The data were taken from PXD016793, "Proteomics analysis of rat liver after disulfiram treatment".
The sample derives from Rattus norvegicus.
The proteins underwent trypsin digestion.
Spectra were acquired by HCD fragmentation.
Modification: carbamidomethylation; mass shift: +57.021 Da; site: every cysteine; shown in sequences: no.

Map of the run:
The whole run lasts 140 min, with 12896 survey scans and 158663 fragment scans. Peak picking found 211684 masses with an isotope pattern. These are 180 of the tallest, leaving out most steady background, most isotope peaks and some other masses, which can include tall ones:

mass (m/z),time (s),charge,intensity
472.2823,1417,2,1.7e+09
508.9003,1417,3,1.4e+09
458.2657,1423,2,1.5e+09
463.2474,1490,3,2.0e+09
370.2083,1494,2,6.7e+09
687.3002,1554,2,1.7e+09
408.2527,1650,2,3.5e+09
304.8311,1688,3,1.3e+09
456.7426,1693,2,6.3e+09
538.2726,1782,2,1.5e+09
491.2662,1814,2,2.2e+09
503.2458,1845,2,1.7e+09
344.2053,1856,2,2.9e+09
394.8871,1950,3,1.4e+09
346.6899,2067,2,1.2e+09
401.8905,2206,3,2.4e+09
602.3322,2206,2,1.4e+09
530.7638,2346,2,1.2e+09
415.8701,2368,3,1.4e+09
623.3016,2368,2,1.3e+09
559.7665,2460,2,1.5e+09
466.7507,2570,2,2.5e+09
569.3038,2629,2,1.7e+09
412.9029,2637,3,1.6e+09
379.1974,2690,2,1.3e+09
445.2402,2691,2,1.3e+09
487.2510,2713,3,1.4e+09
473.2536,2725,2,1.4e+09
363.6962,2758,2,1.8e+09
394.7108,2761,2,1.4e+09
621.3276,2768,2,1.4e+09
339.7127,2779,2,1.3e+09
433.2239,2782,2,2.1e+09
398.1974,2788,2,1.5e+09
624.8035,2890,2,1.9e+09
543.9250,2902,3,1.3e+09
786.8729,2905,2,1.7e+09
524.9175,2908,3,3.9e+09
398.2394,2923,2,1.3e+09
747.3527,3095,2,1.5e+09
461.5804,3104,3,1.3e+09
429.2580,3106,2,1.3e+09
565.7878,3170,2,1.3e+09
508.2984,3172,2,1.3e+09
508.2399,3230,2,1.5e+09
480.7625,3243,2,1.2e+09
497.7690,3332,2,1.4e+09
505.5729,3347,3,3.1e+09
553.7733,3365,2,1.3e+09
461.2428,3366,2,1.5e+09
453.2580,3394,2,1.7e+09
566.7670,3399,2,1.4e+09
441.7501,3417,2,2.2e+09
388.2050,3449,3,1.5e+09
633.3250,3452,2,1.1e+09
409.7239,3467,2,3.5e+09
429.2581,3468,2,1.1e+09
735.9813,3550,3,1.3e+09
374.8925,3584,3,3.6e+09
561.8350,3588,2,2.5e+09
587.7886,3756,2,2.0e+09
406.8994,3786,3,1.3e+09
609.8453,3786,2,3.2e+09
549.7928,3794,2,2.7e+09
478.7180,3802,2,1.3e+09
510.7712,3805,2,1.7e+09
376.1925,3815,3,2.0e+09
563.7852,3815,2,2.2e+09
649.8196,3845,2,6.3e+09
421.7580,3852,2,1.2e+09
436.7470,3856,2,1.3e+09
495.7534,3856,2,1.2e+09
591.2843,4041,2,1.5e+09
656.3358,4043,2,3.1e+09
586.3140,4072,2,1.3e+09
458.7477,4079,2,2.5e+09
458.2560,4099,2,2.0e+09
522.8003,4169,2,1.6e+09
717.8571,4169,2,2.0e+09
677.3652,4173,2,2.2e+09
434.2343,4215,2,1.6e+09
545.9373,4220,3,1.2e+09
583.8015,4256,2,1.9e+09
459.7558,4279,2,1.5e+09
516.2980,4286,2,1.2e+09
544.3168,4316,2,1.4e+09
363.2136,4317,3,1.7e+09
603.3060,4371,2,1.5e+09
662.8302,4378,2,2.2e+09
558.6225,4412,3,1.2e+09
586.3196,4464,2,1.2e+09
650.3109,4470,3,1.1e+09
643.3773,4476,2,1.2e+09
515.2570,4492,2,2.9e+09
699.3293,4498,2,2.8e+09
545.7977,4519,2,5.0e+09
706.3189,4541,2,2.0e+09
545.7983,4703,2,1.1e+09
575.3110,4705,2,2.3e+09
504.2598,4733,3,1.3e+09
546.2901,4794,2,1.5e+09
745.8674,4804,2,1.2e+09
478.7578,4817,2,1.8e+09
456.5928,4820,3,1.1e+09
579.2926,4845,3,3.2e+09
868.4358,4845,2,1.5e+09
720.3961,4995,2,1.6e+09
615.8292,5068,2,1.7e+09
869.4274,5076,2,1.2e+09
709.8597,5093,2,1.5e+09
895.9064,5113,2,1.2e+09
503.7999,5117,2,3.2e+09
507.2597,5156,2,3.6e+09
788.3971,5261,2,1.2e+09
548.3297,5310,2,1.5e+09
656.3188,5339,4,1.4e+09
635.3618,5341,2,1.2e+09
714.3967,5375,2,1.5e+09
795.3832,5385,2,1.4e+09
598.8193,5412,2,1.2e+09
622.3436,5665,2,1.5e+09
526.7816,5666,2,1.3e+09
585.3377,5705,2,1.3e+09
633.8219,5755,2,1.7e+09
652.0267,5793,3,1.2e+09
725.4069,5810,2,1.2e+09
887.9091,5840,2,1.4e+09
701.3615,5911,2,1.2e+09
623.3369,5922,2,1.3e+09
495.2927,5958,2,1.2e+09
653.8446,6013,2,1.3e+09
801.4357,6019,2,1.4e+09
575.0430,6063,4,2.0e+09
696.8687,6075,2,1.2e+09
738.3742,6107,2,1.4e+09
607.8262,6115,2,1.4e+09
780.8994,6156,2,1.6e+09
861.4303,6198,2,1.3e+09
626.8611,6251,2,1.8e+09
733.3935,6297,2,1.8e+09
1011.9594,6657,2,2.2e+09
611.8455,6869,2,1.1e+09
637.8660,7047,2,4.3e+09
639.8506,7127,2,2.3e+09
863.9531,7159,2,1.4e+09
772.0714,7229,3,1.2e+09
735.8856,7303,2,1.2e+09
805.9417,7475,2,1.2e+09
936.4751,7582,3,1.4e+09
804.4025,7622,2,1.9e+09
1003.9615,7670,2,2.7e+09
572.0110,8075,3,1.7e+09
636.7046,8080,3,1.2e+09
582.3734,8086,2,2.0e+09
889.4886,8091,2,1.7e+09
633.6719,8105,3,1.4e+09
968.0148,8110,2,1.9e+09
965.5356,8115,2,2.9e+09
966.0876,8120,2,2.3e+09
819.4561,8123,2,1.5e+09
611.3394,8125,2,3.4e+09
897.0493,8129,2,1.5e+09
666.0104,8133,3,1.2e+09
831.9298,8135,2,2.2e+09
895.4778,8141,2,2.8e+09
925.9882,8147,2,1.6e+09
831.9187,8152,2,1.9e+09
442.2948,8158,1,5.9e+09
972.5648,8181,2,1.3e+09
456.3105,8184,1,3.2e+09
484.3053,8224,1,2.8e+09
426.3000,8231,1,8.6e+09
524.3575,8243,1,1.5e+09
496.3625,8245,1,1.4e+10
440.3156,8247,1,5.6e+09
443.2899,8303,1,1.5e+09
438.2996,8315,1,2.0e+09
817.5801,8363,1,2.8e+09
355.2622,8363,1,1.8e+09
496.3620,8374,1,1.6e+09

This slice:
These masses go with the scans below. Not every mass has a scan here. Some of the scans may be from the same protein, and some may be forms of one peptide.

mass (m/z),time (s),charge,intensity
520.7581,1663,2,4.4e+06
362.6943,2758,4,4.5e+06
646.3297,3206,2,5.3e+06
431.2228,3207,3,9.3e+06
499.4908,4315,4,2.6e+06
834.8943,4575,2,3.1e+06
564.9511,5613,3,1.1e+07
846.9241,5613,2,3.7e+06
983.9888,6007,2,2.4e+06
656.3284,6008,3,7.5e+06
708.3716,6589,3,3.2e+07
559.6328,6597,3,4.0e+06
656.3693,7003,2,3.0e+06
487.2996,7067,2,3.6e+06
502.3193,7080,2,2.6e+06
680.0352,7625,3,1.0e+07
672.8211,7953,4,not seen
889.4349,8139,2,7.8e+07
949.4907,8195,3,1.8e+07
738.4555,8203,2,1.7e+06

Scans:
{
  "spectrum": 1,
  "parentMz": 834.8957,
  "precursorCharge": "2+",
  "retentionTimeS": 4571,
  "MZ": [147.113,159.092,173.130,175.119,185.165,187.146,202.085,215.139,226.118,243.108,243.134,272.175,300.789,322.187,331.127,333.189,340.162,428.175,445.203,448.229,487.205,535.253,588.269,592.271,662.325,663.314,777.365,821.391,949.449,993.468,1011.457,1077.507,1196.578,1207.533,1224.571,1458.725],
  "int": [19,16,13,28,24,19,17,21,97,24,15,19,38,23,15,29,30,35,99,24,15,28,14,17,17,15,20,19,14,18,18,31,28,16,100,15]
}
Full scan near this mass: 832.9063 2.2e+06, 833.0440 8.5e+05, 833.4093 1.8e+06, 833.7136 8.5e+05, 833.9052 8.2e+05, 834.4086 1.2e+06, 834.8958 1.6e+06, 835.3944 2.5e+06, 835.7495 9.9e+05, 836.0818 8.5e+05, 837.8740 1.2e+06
Sequences that fit:
1. VNPHPEFQQFPQNS | probable, 90%
Source protein: Proton-coupled folate transporter (Slc46a1, Q5EBA8)
Peak identities:
- y4, 445.20
- y5 +F, 592.27
- b4, 448.23
- b7 +PEF, 821.39
- b8 +Q, 949.45
- b9 +Q, 1077.51
- b10 +F, 1224.57
- y3-NH3, 331.13
- y4-NH3, 428.18
- a10, 1196.58
- internal PQN, 340.16

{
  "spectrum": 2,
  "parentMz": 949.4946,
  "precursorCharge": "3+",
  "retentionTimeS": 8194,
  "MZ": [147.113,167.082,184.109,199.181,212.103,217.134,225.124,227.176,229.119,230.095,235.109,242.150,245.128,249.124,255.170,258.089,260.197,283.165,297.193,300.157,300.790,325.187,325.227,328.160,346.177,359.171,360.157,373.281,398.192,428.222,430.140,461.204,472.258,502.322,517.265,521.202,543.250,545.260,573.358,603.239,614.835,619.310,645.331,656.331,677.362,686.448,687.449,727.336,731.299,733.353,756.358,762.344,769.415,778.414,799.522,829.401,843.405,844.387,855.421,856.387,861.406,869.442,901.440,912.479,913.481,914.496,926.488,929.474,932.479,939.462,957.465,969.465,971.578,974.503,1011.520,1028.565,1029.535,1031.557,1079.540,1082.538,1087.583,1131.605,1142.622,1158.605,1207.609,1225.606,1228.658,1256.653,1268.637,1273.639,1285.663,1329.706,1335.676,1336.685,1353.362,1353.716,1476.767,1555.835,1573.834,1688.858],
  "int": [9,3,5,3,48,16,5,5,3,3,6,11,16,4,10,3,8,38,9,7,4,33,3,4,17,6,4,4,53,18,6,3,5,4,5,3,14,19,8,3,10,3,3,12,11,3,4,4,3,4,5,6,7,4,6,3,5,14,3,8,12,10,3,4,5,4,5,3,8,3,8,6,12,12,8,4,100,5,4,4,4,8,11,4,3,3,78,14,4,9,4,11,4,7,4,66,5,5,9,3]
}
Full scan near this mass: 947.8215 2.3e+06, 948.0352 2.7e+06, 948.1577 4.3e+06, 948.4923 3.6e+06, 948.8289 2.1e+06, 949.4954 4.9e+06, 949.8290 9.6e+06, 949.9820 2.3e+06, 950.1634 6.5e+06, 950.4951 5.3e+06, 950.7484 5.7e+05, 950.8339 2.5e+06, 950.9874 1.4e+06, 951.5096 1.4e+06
Sequences that fit:
1. LQNSGFDVILADPFTPCGDLLAEILK | confident, 99%
Source protein: UDP-glucuronosyltransferase (Ugt2b34l1, F1LTB8)
Peak identities:
- y1 +K, 147.11
- y2 +L, 260.20
- y3 +I, 373.28
- y4 +E, 502.32
- y5 +A, 573.36
- y6 +L, 686.45
- y7 +L, 799.52
- y9 +GD, 971.58
- y10 +C, 1131.61
- y11 +P, 1228.66
- y11++, 614.84
- y12 +T, 1329.71
- y13 +F, 1476.77
- y14 +P, 1573.83
- y15 +D, 1688.86
- b2 +LQ, 242.15
- b7, 762.34
- b8 +V, 861.41
- b9 +I, 974.50
- b10 +L, 1087.58
- b11 +A, 1158.61
- b12 +D, 1273.64
- y14-H2O, 1555.84
- y14-H2O++, 778.41
- b2-NH3, 225.12
- b8-H2O, 843.41
- b8-NH3, 844.39
- b9-NH3, 957.47
- internal LAD, 300.16
- internal PFT, 346.18
- internal DPF, 360.16
- internal PCGD, 430.14
- internal DPFT, 461.20

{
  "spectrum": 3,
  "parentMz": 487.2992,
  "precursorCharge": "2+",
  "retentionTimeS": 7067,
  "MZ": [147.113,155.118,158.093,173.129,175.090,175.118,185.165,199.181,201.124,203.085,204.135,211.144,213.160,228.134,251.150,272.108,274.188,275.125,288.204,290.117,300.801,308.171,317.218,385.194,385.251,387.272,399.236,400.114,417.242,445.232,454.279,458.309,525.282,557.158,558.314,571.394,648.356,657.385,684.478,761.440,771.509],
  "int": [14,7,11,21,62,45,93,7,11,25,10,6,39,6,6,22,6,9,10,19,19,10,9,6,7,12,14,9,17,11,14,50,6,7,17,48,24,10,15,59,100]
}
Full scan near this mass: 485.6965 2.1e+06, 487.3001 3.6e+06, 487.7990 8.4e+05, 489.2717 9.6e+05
Sequences that fit:
1. AMSLIALVR | confident, 99%
Source protein: Transmembrane protein 135 (Tmem135, Q5U4F4)
Peak identities:
- y1 +R, 175.12
- y2 +V, 274.19
- y3 +L, 387.27
- y4 +A, 458.31
- y5 +I, 571.39
- y6 +L, 684.48
- y7 +S, 771.51
- b2 +AM, 203.09
- b3 +S, 290.12
- y1-NH3, 158.09
- b3-H2O, 272.11
- b4-H2O, 385.19
- a2, 175.09
- internal SL-CO, 173.13
- internal LV-CO, 185.17
- internal SL, 201.12
- internal LV, 213.16

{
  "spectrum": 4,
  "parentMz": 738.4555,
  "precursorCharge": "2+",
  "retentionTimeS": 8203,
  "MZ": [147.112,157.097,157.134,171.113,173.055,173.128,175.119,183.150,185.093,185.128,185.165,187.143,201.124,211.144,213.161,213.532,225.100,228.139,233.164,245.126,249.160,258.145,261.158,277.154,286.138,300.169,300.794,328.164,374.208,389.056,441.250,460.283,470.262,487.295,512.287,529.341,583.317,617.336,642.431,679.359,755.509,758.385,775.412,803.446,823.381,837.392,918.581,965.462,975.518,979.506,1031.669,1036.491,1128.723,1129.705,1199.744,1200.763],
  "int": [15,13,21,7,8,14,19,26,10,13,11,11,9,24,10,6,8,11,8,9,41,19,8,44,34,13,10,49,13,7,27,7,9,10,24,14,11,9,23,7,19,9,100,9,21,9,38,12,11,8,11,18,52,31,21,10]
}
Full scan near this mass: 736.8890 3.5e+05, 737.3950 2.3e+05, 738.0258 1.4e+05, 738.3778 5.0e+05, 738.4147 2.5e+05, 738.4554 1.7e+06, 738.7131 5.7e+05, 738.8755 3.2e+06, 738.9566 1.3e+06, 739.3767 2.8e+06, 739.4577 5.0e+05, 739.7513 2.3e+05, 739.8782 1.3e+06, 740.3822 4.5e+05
Sequences that fit:
1. IYAPLYLIAAVLR | confident, 99%
Source protein: Transmembrane protein 135 (Tmem135, Q5U4F4)
Peak identities:
- y1 +R, 175.12
- y5, 529.34
- y6 +I, 642.43
- y7 +L, 755.51
- y8 +Y, 918.58
- y9 +L, 1031.67
- y10 +P, 1128.72
- y11 +A, 1199.74
- b2 +IY, 277.15
- a2, 249.16
- internal PLY, 374.21
- internal PLYL, 487.30

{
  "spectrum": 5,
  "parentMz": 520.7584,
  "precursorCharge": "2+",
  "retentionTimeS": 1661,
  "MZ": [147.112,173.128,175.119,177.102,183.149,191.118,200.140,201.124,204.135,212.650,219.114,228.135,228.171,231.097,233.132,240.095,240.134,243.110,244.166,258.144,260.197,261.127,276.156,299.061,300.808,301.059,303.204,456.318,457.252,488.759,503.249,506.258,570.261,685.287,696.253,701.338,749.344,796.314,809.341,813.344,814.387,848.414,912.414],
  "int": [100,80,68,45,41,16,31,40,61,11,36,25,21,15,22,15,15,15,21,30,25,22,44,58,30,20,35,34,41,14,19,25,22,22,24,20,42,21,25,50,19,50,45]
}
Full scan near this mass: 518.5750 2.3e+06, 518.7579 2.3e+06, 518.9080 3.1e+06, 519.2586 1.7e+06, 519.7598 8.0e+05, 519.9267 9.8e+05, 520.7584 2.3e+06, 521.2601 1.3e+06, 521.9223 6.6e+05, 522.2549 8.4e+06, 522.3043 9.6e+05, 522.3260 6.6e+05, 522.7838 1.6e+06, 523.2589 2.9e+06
Sequences that fit:
1. KVQDFM(ox)EK | confident, 99%
Source protein: Phospholipase B-like 1 (Plbd1, Q5U2V4)
Peak identities:
- y1 +K, 147.11
- y2 +E, 276.16
- y4 +FM(ox), 570.26
- y5 +D, 685.29
- y6 +Q, 813.34
- y7 +V, 912.41
- b2 +KV, 228.17
- y2-H2O, 258.14
- y4-CH4SO, 506.26
- y6-CH4SO, 749.34
- y6-NH3, 796.31
- y7-CH4SO, 848.41
- parent-CH4SO++, 488.76

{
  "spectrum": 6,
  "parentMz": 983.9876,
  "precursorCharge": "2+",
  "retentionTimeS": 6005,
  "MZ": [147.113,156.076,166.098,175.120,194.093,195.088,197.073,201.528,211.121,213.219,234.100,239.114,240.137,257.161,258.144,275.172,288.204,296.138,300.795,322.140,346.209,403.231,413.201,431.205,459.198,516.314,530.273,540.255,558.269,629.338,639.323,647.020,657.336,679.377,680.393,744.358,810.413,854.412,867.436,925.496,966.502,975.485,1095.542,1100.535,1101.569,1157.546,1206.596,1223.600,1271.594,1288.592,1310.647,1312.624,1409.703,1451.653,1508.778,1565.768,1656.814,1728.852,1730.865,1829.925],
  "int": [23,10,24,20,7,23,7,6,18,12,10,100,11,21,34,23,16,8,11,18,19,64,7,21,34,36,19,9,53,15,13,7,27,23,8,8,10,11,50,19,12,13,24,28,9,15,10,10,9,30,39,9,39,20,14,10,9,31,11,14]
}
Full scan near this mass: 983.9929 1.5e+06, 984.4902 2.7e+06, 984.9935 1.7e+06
Sequences that fit:
1. HTGYVVSQLDGMYLGAQK | confident, 99%
Source protein: Phospholipase B-like 1 (Plbd1, Q5U2V4)
Peak identities:
- y1 +K, 147.11
- y2 +Q, 275.17
- y3 +A, 346.21
- y4 +G, 403.23
- y5 +L, 516.31
- y6 +Y, 679.38
- y7 +M, 810.41
- y8 +G, 867.44
- y10 +LD, 1095.54
- y11 +Q, 1223.60
- y12 +S, 1310.65
- y13 +V, 1409.70
- y14 +V, 1508.78
- y16 +GY, 1728.85
- y17 +T, 1829.93
- b2 +HT, 239.11
- b3 +G, 296.14
- b4 +Y, 459.20
- b5 +V, 558.27
- b6 +V, 657.34
- b7 +S, 744.36
- b10 +QLD, 1100.54
- b11 +G, 1157.55
- b12 +M, 1288.59
- b13 +Y, 1451.65
- y2-H2O, 257.16
- y2-NH3, 258.14
- y11-NH3, 1206.60
- b5-H2O, 540.26
- b6-H2O, 639.32
- b8-H2O, 854.41
- b12-NH3, 1271.59
- a2, 211.12
- a4, 431.21
- a5, 530.27
- a6, 629.34
- parent-NH3++, 975.49
- internal TGY, 322.14

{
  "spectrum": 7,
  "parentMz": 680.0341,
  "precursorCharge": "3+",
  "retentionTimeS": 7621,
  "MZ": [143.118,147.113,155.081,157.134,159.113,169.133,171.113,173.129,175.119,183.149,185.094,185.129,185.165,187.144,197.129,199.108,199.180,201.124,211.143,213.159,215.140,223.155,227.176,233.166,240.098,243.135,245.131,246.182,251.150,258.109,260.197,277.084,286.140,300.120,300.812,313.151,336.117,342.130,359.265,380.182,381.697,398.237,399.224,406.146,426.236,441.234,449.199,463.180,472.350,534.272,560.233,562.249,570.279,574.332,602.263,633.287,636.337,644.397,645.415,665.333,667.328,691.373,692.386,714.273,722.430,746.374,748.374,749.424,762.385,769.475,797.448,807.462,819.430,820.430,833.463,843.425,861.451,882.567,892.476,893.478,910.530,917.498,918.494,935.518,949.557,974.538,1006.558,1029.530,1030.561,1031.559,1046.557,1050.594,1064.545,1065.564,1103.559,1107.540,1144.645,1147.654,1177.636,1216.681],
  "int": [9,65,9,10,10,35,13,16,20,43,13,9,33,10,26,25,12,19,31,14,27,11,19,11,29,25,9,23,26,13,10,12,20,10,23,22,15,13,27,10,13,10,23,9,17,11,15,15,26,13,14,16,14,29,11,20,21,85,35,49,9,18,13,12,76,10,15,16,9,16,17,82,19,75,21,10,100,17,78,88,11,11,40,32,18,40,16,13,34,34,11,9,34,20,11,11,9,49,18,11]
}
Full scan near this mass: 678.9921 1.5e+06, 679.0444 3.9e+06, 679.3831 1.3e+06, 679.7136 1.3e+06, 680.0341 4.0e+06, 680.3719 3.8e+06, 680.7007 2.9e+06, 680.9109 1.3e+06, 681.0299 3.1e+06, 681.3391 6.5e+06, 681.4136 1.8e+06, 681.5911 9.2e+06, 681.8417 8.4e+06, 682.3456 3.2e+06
Sequences that fit:
1. LKEM(ox)FPVIEQYGDILVK | confident, 98%
Source protein: Cytochrome P450 3A (Cyp3a23-3a1, Q06884)
Peak identities:
- y1 +K, 147.11
- y2 +V, 246.18
- y3 +L, 359.27
- y4 +I, 472.35
- y6 +GD, 644.40
- y7 +Y, 807.46
- y8 +Q, 935.52
- y10 +IE, 1177.64
- b5, 665.33
- b6 +P, 762.39
- b6++, 381.70
- b7 +V, 861.45
- b8 +I, 974.54
- y8-NH3, 918.49
- y9-H2O, 1046.56
- a7, 833.46
- internal GDI, 286.14
- internal YGD, 336.12
- internal GDIL, 399.22

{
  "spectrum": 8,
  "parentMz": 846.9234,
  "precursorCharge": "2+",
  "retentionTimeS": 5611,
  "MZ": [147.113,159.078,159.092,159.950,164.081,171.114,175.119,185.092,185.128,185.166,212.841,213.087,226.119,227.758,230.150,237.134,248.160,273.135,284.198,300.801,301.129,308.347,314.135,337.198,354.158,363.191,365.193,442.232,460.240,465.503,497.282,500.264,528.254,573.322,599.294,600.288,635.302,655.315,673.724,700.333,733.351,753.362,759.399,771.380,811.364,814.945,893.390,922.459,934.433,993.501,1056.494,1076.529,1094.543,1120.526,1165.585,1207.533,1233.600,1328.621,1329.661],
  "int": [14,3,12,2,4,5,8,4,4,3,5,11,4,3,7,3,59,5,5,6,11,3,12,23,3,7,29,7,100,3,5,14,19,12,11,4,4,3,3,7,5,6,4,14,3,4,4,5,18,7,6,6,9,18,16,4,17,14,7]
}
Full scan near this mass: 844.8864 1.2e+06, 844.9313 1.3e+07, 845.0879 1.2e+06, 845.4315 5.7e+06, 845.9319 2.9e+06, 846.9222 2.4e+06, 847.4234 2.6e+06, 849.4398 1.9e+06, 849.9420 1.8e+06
Sequences that fit:
1. AGVHYATAYWLPDTK | confident, 99%
Source protein: Phospholipase B-like 1 (Plbd1, Q5U2V4)
Peak identities:
- y1 +K, 147.11
- y2 +T, 248.16
- y3 +D, 363.19
- y4 +P, 460.24
- y5 +L, 573.32
- y6 +W, 759.40
- y7 +Y, 922.46
- y8 +A, 993.50
- y9 +T, 1094.54
- y10 +A, 1165.59
- y12++ +HY, 733.35
- b4, 365.19
- b5 +Y, 528.25
- b6 +A, 599.29
- b7 +T, 700.33
- b8 +A, 771.38
- b9 +Y, 934.43
- b10 +W, 1120.53
- b11 +L, 1233.60
- y2-H2O, 230.15
- y4-H2O, 442.23
- y9-H2O, 1076.53
- b8-H2O, 753.36
- a4, 337.20
- internal PD-CO, 185.09
- internal PD, 213.09
- internal VH, 237.13
- internal HY-CO, 273.14
- internal HY, 301.13
- internal PDT, 314.14
- imm W, 159.09

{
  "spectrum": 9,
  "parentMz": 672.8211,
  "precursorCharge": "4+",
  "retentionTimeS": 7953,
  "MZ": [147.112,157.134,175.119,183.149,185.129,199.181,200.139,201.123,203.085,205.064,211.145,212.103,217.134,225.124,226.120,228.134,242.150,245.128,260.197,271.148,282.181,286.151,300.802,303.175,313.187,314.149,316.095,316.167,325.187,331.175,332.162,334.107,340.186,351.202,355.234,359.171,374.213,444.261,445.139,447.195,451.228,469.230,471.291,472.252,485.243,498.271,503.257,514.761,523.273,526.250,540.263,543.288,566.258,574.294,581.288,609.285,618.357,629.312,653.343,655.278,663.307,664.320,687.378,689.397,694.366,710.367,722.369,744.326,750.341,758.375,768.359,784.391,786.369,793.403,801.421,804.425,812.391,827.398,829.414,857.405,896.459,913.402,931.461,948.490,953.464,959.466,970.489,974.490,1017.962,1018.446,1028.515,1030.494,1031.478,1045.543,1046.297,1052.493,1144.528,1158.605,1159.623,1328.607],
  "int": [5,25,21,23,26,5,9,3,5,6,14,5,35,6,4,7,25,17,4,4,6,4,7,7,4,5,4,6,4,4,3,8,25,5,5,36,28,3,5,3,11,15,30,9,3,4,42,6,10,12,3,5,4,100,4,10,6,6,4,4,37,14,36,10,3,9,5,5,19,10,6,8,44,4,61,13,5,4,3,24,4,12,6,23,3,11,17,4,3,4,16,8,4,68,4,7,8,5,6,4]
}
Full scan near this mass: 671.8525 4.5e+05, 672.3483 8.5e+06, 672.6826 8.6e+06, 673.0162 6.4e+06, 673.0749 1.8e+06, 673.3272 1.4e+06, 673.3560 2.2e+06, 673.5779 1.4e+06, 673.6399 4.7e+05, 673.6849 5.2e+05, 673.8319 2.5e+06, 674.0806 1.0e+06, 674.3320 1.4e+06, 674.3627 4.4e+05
Sequences that fit: unidentified
Seems to contain ions of: IAPLEEGM(ox)LPFNLAEAQR/3 at m/z 672.35, with y1 175.12, b2 185.13, b3 282.18, y2 303.18, y3 374.21, y4 503.26, y5 574.29, y6 687.38, b7 710.37, y7 801.42, b8 857.41, y8 948.49, b9 970.49, y9 1045.54

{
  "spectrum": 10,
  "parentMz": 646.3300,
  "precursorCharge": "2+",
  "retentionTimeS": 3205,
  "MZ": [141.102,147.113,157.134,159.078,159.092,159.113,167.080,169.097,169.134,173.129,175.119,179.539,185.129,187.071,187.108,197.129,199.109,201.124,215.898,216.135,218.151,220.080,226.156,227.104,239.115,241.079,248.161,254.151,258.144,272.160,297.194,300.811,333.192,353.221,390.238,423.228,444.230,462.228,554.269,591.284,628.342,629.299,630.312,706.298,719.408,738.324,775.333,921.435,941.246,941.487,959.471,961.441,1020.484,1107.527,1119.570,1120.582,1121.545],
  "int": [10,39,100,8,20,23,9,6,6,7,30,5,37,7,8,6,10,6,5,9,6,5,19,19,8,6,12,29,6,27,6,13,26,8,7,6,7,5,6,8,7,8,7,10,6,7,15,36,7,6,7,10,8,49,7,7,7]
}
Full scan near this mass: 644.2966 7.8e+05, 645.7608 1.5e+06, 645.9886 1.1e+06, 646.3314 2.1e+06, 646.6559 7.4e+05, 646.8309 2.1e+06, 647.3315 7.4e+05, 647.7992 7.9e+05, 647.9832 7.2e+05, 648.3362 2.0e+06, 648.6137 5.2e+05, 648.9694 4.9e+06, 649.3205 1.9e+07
Sequences that fit:
1. AISVSKDEEWK | confident, 99%
Source protein: Cytochrome P450 3A (Cyp3a23-3a1, Q06884)
Peak identities:
- y1 +K, 147.11
- y2 +W, 333.19
- y3 +E, 462.23
- y4 +E, 591.28
- y5 +D, 706.30
- y7 +SK, 921.44
- y8 +V, 1020.48
- y9 +S, 1107.53
- y9++, 554.27
- b2 +AI, 185.13
- b3 +S, 272.16
- b9, 959.47
- y3-H2O, 444.23
- b3-H2O, 254.15
- b4-H2O, 353.22
- a2, 157.13
- internal SV-CO, 159.11
- internal SV-H2O, 169.10
- internal IS-CO, 173.13
- internal SV, 187.11
- internal IS, 201.12
- internal SK, 216.14
- imm W, 159.09

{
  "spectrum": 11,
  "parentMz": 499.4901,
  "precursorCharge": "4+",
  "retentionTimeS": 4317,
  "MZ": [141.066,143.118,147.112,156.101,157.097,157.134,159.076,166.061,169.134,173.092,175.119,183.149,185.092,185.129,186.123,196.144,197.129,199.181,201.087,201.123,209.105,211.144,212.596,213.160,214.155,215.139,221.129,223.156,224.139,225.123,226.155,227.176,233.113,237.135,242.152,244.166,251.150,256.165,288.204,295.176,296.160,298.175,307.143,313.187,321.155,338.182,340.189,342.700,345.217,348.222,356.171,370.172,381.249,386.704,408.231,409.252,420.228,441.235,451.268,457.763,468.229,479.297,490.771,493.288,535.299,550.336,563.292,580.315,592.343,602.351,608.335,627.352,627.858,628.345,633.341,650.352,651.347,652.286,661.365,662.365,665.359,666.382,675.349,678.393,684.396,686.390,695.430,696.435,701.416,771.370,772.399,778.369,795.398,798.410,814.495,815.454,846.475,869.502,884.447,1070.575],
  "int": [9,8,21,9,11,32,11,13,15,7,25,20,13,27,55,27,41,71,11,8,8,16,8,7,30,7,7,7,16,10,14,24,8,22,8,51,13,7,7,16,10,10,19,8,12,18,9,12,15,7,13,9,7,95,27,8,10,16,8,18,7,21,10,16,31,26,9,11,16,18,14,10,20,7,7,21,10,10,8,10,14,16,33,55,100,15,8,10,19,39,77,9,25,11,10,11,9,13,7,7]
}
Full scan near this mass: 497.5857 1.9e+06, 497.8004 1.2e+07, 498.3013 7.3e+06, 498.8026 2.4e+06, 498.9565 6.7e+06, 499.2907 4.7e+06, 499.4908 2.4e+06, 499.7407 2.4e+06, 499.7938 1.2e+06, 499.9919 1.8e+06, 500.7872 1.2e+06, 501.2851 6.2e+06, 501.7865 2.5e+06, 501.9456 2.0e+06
Sequences that fit: no confident match

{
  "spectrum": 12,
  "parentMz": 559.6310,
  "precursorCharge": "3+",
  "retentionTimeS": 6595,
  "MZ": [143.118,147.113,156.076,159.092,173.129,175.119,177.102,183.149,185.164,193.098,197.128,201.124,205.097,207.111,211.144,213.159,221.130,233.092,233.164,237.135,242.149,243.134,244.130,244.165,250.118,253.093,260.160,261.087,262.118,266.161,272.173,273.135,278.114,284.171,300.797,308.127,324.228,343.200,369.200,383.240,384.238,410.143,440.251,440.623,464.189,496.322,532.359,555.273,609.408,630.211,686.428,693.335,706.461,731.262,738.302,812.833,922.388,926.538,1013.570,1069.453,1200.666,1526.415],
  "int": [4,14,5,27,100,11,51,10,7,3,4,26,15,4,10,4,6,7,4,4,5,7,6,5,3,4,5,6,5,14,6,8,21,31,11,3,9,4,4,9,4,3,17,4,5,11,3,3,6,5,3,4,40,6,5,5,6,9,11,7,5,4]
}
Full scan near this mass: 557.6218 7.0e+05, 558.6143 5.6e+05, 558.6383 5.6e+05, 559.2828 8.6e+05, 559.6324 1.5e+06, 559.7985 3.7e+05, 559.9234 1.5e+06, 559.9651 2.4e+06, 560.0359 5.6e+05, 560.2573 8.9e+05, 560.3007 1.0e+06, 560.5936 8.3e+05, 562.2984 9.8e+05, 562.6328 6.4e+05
Sequences that fit:
1. TVYNWSGYPLLVHK | confident, 99%
Source protein: Phospholipase B-like 1 (Plbd1, Q5U2V4)
Peak identities:
- y1 +K, 147.11
- y2 +H, 284.17
- y3 +V, 383.24
- y4 +L, 496.32
- y5 +L, 609.41
- y6 +P, 706.46
- y8 +GY, 926.54
- y9 +S, 1013.57
- b2 +TV, 201.12
- y2-H2O, 266.16
- a2, 173.13
- internal PL-CO, 183.15
- internal LV-CO, 185.16
- internal PL, 211.14
- internal LV, 213.16
- internal VH, 237.14
- internal YN-CO, 250.12
- internal YN, 278.11
- internal PLL, 324.23
- internal YNW, 464.19
- imm W, 159.09

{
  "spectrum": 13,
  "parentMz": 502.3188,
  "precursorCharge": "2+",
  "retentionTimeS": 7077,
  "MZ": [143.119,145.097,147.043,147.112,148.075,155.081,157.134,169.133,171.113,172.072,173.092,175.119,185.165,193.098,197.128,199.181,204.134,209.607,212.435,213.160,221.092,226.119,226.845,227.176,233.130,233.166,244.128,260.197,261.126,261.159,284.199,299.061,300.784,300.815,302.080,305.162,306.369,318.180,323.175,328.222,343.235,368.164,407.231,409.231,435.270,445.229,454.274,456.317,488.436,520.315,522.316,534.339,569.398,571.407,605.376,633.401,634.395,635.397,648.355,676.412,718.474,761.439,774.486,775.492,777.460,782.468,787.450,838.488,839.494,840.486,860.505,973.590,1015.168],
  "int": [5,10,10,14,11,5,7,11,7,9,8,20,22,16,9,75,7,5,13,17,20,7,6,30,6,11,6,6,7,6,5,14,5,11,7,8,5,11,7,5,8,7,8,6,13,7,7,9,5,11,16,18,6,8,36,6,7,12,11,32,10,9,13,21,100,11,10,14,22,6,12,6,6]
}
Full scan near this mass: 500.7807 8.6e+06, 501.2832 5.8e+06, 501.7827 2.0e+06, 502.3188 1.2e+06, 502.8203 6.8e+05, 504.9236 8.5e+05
Sequences that fit:
1. LLTAAVLFR | confident, 99%
Source protein: Proton-coupled folate transporter (Slc46a1, Q5EBA8)
Peak identities:
- y1 +R, 175.12
- y3 +LF, 435.27
- y4 +V, 534.34
- y5 +A, 605.38
- y6 +A, 676.41
- y7 +T, 777.46
- b2 +LL, 227.18
- b3 +T, 328.22
- y2-NH3, 305.16
- a2, 199.18
- internal TAA-H2O, 226.12
- internal TAA, 244.13
- internal AVL, 284.20

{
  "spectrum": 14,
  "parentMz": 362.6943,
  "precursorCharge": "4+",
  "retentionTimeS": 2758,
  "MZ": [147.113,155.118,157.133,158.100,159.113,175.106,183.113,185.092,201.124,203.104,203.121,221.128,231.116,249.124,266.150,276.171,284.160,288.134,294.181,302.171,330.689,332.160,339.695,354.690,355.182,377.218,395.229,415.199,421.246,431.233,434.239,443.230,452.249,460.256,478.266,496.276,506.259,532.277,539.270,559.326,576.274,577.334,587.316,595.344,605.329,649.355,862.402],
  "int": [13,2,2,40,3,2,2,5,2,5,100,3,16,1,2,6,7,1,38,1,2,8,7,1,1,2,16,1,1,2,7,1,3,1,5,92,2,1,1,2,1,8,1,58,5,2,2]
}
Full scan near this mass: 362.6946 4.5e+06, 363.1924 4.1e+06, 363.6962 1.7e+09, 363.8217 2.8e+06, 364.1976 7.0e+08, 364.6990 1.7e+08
Sequences that fit:
1. AISVSKDEEWKR | possible, 60%
Source protein: Cytochrome P450 3A (Cyp3a23-3a1, Q06884), if the peptide is right
Peak identities:
- y6, 862.40
- y6+++, 288.13
- y8++ +SK, 539.27
- a2, 157.13

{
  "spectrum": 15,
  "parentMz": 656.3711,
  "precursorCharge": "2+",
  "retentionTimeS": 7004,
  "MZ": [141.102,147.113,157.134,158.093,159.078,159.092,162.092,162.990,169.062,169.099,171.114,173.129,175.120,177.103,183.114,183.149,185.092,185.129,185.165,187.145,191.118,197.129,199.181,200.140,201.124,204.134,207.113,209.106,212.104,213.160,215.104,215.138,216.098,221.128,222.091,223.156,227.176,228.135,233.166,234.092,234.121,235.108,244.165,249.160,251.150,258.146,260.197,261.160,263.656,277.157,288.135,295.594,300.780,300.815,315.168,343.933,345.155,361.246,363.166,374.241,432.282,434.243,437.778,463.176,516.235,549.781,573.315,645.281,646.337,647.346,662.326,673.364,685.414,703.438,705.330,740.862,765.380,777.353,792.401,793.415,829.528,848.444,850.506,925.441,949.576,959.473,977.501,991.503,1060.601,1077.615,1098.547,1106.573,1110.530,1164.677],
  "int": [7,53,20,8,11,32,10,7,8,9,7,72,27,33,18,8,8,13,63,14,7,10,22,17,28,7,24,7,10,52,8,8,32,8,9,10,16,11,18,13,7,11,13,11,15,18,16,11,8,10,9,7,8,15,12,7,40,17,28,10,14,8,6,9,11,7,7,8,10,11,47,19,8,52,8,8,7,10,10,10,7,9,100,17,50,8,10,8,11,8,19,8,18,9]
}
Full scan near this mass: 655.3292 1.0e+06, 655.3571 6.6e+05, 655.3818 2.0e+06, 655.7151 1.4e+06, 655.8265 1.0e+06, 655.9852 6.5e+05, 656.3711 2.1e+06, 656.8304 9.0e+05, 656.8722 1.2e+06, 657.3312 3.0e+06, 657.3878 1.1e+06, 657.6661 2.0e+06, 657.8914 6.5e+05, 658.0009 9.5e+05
Sequences that fit:
1. FSQVFGTLATLK | confident, 99%
Source protein: Transmembrane protein 186 (Tmem186, Q4KLZ1)
Peak identities:
- y1 +K, 147.11
- y2 +L, 260.20
- y3 +T, 361.25
- y4 +A, 432.28
- y7 +GTL, 703.44
- y8 +F, 850.51
- y9 +V, 949.58
- y11 +SQ, 1164.68
- b2 +FS, 235.11
- b3 +Q, 363.17
- y10-NH3, 1060.60
- b3-H2O, 345.16
- a2, 207.11
- internal SQV, 315.17

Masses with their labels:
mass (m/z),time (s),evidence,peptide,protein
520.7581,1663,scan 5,KVQDFM(ox)EK,Plbd1
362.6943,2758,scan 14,AISVSKDEEWKR (uncertain),"Cyp3a23-3a1, if the peptide is right"
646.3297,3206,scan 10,AISVSKDEEWK,Cyp3a23-3a1
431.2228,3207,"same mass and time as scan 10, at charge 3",AISVSKDEEWK,Cyp3a23-3a1
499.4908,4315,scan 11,no label,-
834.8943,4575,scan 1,VNPHPEFQQFPQNS,Slc46a1
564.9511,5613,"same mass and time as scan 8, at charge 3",AGVHYATAYWLPDTK,Plbd1
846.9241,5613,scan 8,AGVHYATAYWLPDTK,Plbd1
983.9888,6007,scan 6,HTGYVVSQLDGMYLGAQK,Plbd1
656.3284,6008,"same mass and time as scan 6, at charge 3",HTGYVVSQLDGMYLGAQK,Plbd1
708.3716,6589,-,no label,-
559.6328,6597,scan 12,TVYNWSGYPLLVHK,Plbd1
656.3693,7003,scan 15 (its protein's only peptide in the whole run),FSQVFGTLATLK,Tmem186 (rests on one peptide)
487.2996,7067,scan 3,AMSLIALVR,Tmem135
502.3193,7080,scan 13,LLTAAVLFR,Slc46a1
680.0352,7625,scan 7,LKEM(ox)FPVIEQYGDILVK,Cyp3a23-3a1
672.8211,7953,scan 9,no label,-
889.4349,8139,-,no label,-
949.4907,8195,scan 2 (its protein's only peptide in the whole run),LQNSGFDVILADPFTPCGDLLAEILK,Ugt2b34l1 (rests on one peptide)
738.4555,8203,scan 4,IYAPLYLIAAVLR,Tmem135

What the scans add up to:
- Scans 1 and 13: 2 peptides of Proton-coupled folate transporter (Slc46a1, Q5EBA8). These scans cover residues 14-22 and 446-459 of its 459 residues.
- Scans 3 and 4: 2 peptides of Transmembrane protein 135 (Tmem135, Q5U4F4). These scans cover residues 41-53 and 219-227 of its 458 residues.
- Scans 5, 6, 8 and 12: 4 peptides of Phospholipase B-like 1 (Plbd1, Q5U2V4). These scans cover residues 39-53, 135-142, 162-179 and 409-422 of its 550 residues.
- Scans 7 and 10: 2 peptides of Cytochrome P450 3A (Cyp3a23-3a1, Q06884). These scans cover residues 117-127 and 142-158 of its 502 residues. Scan 14 may belong here too.